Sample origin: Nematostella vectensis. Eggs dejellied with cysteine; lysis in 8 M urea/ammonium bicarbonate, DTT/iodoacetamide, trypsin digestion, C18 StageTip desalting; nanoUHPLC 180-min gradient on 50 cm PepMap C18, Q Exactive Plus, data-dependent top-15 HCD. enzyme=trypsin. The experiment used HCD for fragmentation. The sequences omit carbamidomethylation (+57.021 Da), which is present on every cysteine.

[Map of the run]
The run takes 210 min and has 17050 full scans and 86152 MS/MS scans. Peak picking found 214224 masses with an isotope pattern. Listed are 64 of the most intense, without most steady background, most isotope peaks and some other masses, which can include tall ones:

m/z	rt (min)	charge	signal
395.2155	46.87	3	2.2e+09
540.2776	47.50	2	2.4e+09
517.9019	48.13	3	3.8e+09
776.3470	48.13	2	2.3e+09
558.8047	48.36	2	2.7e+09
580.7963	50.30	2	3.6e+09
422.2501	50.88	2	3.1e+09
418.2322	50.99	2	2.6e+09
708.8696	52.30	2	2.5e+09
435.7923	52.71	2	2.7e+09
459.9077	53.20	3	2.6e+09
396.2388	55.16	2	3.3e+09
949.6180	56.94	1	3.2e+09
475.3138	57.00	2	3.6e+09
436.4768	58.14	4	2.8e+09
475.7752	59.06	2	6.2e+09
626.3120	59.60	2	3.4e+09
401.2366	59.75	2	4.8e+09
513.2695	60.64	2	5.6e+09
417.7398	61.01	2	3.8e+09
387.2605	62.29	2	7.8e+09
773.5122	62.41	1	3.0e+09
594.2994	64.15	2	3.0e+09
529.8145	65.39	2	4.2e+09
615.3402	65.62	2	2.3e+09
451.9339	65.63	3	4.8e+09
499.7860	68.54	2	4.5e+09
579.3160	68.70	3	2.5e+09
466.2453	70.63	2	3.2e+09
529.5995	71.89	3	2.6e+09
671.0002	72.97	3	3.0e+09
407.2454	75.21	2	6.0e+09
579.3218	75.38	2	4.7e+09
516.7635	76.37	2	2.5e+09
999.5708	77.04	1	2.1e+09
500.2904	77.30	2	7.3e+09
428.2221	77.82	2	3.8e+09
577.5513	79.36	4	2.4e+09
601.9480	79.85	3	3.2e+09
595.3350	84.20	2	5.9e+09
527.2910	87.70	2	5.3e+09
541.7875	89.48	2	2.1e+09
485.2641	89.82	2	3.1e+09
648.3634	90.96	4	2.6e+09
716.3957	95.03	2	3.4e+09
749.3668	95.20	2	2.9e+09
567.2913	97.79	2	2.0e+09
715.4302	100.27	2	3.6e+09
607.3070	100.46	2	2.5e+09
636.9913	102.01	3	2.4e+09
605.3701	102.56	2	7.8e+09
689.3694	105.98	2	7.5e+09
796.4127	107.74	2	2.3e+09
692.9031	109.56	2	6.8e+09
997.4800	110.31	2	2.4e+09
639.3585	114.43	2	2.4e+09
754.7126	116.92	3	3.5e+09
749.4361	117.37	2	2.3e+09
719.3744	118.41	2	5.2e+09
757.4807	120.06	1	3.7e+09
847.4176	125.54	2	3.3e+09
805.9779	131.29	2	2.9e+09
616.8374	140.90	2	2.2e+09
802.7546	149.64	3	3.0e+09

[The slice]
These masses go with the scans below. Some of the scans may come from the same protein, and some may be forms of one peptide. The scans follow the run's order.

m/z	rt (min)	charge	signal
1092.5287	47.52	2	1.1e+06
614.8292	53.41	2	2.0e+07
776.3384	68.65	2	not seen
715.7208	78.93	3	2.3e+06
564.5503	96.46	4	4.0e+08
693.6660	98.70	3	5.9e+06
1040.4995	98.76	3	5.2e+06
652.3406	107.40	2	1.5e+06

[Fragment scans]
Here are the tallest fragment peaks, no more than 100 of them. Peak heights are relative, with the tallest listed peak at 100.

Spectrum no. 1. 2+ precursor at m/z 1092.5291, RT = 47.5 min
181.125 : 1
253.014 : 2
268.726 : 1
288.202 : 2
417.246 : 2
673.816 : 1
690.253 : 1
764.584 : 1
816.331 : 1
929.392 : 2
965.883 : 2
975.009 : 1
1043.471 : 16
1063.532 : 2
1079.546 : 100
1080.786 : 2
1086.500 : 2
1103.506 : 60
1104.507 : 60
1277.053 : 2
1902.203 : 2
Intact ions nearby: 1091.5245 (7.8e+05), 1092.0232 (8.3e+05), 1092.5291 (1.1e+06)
Best match: no confident match

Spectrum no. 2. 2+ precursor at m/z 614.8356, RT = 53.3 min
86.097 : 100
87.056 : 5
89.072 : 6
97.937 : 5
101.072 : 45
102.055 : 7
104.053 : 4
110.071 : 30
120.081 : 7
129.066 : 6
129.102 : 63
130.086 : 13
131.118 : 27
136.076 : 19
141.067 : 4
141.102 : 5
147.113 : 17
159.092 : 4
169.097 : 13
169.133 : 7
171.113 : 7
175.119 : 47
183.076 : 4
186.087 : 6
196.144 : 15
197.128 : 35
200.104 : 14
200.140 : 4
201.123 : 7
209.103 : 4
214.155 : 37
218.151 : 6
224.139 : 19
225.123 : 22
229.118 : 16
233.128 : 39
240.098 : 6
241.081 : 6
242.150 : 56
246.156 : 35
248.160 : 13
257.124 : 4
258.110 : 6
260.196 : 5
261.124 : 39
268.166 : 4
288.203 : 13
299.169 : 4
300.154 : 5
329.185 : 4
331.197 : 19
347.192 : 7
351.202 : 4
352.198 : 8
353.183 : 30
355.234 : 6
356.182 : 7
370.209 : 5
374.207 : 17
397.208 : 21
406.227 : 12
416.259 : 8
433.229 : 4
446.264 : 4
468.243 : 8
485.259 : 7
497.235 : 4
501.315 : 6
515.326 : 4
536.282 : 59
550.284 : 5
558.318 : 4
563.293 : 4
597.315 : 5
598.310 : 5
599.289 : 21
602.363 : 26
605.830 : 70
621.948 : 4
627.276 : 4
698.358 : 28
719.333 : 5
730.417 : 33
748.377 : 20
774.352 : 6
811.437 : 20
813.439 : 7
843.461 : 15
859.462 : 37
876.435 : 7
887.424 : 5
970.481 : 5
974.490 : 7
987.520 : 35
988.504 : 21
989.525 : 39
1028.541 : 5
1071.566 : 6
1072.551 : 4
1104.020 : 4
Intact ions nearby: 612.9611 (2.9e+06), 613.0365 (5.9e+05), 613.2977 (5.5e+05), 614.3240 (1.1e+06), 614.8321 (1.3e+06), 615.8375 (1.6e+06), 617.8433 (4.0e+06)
Best match: QLQEQSVQLR [near certain]
Protein: Structural maintenance of chromosomes protein (NEMVEDRAFT_v1g237840, A7RFF3)
Interpreted peaks:
mz,ion
175.119,y1
288.203,y2
416.259,y3
515.326,y4
602.363,y5
730.417,y6
859.462,y7
987.520,y8
242.150,b2
370.209,b3
485.259,y8-H2O++
224.139,b2-H2O
225.123,b2-NH3
352.198,b3-H2O
353.183,b3-NH3
101.072,a1
214.155,a2
605.830,p-H2O++
86.097,imm L/I
102.055,imm E

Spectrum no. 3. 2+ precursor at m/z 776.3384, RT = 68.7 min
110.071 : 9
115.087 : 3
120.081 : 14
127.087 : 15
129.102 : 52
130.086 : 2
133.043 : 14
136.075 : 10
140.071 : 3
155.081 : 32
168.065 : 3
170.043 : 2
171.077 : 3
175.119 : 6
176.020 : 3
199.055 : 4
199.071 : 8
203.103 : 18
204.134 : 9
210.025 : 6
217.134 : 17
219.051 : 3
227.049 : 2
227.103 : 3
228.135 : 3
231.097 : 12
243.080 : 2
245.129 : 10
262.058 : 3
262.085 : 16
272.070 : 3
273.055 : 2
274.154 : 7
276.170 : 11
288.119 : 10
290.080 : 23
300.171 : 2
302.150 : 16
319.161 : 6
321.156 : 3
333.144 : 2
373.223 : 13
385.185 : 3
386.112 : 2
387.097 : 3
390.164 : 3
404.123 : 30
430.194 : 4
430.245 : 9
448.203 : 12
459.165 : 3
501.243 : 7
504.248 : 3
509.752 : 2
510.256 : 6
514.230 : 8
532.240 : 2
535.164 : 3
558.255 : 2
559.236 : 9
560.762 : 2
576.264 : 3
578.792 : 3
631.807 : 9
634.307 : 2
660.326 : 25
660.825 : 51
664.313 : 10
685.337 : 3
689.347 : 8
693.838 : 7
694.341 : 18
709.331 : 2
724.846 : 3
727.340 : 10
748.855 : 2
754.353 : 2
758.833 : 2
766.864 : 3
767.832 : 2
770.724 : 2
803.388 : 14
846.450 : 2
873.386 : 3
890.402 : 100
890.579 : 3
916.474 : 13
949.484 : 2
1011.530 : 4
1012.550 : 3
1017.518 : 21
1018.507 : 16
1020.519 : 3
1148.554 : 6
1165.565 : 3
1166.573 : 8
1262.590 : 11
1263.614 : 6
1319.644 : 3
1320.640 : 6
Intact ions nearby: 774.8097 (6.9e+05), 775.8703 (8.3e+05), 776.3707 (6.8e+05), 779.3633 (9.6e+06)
Best match: CENMTLNLQEDGK [very likely]
Protein: C-CAP/cofactor C-like domain-containing protein (NEMVEDRAFT_v1g242688, A7S3Z2)
Interpreted peaks:
mz,ion
204.134,y2
319.161,y3
448.203,y4
576.264,y5
689.347,y6
803.388,y7
916.474,y8
1017.518,y9
1148.554,y10
631.807,y11++
290.080,b2
404.123,b3
535.164,b4
129.102,y1-H2O
130.086,y1-NH3
430.194,y4-H2O
558.255,y5-H2O
559.236,y5-NH3
272.070,b2-H2O
386.112,b3-H2O
387.097,b3-NH3
133.043,a1
262.085,a2
767.832,p-NH3++
Probably co-isolated: TEGPFKPEYYRY (2+, m/z 775.37): b2 231.097, b3 288.119, y3 501.243, b5 532.240, y4 664.313, y6 890.402, y8 1165.565, y10 1319.644

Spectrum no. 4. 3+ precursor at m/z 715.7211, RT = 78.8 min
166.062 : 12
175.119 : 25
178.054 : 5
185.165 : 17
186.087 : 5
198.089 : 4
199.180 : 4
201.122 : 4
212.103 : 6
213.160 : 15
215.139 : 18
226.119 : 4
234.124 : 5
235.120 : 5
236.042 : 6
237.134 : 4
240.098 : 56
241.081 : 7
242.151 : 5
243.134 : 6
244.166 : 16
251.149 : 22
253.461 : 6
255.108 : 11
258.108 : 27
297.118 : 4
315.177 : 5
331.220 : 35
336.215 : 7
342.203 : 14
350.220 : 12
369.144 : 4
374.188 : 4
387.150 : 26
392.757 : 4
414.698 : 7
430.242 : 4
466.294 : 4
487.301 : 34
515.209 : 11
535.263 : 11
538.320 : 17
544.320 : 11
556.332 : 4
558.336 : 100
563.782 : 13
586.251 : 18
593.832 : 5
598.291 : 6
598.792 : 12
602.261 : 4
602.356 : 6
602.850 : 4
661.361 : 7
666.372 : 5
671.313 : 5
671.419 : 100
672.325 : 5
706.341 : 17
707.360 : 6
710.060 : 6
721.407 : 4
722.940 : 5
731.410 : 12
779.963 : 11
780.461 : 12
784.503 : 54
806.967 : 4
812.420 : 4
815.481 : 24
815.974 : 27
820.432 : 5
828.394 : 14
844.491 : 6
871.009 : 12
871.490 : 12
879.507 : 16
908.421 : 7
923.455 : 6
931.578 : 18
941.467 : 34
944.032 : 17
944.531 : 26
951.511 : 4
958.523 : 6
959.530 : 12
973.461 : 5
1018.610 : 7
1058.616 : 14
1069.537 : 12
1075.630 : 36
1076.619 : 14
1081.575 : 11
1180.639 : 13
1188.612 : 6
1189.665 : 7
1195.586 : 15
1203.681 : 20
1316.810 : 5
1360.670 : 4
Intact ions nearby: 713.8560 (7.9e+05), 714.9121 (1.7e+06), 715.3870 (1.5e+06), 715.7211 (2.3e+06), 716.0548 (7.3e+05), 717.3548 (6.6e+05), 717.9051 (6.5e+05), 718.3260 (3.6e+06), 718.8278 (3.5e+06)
Best match: [Carbamyl]-SQEQANKIQGSFLLASRPK [very likely]
Protein: C-CAP/cofactor C-like domain-containing protein (NEMVEDRAFT_v1g242688, A7S3Z2)
Interpreted peaks:
mz,ion
244.166,y2
487.301,y4
558.336,y5
671.419,y6
336.215,y6++
784.503,y7
392.757,y7++
931.578,y8
466.294,y8++
1018.610,y9
1075.630,y10
538.320,y10++
1203.681,y11
602.356,y11++
722.940,y13++
779.963,y14++
815.481,y15++
879.507,y16++
944.032,y17++
951.511,b17++
1058.616,y10-NH3
593.832,y11-NH3++
806.967,y15-NH3++
598.792,b11-H2O++
672.325,b12-H2O++
315.177,internal ASR
780.461,y14++ isotope
944.531,y17++ isotope

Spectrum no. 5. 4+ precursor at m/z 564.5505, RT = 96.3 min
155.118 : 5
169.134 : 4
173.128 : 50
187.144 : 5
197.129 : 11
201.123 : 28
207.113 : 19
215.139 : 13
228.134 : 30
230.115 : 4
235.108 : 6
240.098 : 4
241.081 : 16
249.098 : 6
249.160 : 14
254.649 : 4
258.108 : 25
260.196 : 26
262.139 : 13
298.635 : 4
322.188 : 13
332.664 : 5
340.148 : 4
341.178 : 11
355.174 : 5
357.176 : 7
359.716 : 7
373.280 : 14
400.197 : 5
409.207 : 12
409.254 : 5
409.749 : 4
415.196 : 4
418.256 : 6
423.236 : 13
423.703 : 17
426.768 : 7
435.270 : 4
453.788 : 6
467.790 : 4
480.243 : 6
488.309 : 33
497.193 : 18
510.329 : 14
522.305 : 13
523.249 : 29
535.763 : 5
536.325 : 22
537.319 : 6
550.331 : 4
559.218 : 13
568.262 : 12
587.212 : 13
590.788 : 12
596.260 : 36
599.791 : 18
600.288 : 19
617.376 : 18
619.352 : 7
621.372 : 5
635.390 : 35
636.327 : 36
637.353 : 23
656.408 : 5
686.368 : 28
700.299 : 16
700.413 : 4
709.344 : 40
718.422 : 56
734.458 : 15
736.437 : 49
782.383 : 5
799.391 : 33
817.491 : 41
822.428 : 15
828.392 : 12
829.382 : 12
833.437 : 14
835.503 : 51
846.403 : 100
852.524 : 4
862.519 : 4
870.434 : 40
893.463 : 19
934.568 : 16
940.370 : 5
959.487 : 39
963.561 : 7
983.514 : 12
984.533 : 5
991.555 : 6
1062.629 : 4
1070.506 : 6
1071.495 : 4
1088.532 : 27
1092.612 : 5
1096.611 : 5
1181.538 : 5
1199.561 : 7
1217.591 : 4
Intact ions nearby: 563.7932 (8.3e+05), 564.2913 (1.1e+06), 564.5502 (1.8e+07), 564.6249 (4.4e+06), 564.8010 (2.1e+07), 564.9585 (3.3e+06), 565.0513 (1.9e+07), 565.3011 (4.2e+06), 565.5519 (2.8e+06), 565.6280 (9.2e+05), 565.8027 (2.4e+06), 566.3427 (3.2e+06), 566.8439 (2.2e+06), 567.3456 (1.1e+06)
Best match: no confident match

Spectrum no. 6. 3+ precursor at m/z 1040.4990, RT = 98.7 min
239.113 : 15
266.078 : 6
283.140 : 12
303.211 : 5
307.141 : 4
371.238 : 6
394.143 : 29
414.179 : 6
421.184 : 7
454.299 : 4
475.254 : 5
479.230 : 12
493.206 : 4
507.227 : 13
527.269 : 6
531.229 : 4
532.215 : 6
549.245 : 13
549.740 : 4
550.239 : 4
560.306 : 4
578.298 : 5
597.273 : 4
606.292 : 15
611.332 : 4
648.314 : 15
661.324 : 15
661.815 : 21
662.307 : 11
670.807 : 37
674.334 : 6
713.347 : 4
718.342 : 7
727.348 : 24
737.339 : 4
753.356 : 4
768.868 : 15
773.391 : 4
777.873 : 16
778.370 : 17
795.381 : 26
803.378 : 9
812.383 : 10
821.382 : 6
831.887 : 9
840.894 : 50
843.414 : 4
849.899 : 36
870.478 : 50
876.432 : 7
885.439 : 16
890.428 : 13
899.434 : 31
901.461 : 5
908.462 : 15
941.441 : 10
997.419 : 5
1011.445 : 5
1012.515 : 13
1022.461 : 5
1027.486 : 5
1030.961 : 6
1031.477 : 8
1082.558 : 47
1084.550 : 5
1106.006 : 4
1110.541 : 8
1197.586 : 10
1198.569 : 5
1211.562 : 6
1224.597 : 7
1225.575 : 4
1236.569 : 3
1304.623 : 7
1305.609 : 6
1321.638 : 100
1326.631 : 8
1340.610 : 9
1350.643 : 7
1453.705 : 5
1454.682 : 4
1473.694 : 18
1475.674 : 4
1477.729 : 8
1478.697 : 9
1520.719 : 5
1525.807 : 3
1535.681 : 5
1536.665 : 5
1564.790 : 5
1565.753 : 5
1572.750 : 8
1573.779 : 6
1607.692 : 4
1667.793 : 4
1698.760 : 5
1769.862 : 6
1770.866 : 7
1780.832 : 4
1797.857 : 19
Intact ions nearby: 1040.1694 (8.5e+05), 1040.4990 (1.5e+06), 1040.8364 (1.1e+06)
Best match: HTISDRDGESIELTSGVPNAMIFVQNCK at M+1 [very likely]
Protein: C-CAP/cofactor C-like domain-containing protein (NEMVEDRAFT_v1g242688, A7S3Z2)
Interpreted peaks:
mz,ion
307.141,y2
421.184,y3
549.245,y4
648.314,y5
795.381,y6
908.462,y7
1110.541,y9
1224.597,y10
1321.638,y11
661.324,y11++
1477.729,y13
239.113,b2
1011.445,b9
549.740,b10++
1211.562,b11
606.292,b11++
1340.610,b12
670.807,b12++
1453.705,b13
727.348,b13++
777.873,b14++
821.382,b15++
849.899,b16++
1797.857,b17
899.434,b17++
1106.006,b21++
532.215,y4-NH3
1304.623,y11-NH3
597.273,b11-H2O++
718.342,b13-H2O++
768.868,b14-H2O++
812.383,b15-H2O++
840.894,b16-H2O++
1780.832,b17-NH3
890.428,b17-H2O++
1769.862,a17
283.140,internal PNA
414.179,internal PNAM
674.334,internal PNAMIF
550.239,b10++ isotope
778.370,b14++ isotope
1770.866,a17 isotope

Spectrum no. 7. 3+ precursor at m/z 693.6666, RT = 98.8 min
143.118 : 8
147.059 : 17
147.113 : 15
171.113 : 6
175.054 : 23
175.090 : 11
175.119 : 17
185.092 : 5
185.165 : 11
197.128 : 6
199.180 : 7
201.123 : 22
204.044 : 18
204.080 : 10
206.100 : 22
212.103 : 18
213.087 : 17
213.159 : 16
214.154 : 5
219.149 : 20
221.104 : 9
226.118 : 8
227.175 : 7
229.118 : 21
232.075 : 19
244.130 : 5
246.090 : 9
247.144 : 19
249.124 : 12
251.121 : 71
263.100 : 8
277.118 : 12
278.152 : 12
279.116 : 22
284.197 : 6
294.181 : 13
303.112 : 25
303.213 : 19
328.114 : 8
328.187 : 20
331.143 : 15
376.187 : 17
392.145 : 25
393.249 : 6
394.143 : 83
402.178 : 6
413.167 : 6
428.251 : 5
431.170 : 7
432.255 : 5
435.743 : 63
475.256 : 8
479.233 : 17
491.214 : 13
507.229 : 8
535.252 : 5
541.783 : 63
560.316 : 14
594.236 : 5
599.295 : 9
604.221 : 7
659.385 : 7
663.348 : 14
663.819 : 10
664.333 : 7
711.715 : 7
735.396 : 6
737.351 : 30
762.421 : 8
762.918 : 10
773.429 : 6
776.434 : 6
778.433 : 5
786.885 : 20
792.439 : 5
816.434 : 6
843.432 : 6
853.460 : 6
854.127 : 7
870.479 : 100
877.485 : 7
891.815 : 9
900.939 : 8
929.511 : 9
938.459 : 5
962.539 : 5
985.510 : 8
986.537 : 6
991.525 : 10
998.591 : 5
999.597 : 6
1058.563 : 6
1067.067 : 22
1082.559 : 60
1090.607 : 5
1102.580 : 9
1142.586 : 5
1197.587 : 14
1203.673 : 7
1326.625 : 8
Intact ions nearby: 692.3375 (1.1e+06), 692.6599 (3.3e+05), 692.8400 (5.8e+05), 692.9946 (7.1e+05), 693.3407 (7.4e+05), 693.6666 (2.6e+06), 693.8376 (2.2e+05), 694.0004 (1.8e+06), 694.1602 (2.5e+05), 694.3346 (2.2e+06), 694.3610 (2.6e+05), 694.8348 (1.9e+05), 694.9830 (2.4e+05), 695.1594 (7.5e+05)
Best match: EGSVVGSHEDVGEHKRDNK [long shot]
Protein: AAA+ ATPase domain-containing protein (NEMVEDRAFT_v1g239505, A7RN22), if the peptide is right
Interpreted peaks:
mz,ion
147.113,y1
1082.559,y9
541.783,y9++
1197.587,y10
599.295,y10++
1326.625,y11
663.819,y11++
244.130,y2-NH3

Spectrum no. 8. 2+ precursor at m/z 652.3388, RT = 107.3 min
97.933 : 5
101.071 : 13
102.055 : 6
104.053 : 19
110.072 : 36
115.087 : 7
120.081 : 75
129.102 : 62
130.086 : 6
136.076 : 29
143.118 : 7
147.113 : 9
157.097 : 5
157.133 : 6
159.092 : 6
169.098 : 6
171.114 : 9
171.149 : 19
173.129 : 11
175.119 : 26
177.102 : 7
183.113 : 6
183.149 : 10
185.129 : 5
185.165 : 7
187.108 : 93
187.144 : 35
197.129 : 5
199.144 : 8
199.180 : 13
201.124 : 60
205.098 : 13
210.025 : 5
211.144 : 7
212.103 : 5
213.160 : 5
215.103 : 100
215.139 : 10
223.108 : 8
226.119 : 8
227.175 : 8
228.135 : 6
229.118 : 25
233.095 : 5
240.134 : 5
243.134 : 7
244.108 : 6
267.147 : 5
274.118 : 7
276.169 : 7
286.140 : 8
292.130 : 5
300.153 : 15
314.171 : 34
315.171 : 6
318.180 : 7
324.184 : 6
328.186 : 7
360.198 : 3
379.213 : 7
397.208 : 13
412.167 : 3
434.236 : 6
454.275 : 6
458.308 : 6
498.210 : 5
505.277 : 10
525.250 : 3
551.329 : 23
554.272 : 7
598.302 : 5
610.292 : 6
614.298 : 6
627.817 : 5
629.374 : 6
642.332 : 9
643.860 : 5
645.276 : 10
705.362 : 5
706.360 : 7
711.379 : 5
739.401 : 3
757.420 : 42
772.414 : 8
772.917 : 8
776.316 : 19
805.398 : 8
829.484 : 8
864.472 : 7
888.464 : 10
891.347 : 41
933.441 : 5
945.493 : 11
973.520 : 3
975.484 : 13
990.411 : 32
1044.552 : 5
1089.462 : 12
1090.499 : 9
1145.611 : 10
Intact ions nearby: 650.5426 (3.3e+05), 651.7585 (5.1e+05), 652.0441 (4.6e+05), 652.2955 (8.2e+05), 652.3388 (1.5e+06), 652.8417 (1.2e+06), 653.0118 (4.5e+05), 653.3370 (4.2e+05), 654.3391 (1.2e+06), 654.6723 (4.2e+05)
Best match: DVLSMPSDLGLR at M+1 [near certain]
Protein: AAA+ ATPase domain-containing protein (NEMVEDRAFT_v1g239505, A7RN22)
Interpreted peaks:
mz,ion
175.119,y1
458.308,y4
757.420,y7
379.213,y7++
888.464,y8
975.484,y9
215.103,b2
328.186,b3
397.208,b4-H2O
187.108,a2
286.140,internal DLG
104.053,imm M

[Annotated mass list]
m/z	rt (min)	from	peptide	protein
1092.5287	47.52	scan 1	not assigned	-
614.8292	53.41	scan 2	QLQEQSVQLR	Structural maintenance of chromosomes protein (A7RFF3)
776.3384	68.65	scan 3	CENMTLNLQEDGK	C-CAP/cofactor C-like domain-containing protein (A7S3Z2)
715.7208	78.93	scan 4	[Carbamyl]-SQEQANKIQGSFLLASRPK	C-CAP/cofactor C-like domain-containing protein (A7S3Z2)
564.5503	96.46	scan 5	not assigned	-
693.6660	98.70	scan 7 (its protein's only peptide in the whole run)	EGSVVGSHEDVGEHKRDNK (only a guess)	AAA+ ATPase domain-containing protein (A7RN22), if the peptide is right (rests on one peptide)
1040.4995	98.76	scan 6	HTISDRDGESIELTSGVPNAMIFVQNCK at M+1	C-CAP/cofactor C-like domain-containing protein (A7S3Z2)
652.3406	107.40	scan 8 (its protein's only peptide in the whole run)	DVLSMPSDLGLR at M+1	AAA+ ATPase domain-containing protein (A7RN22) (rests on one peptide)

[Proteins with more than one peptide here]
- Scans 3, 4 and 6: 3 peptides of C-CAP/cofactor C-like domain-containing protein (NEMVEDRAFT_v1g242688, A7S3Z2). These scans cover residues 2-48 and 87-99 of its 215 residues.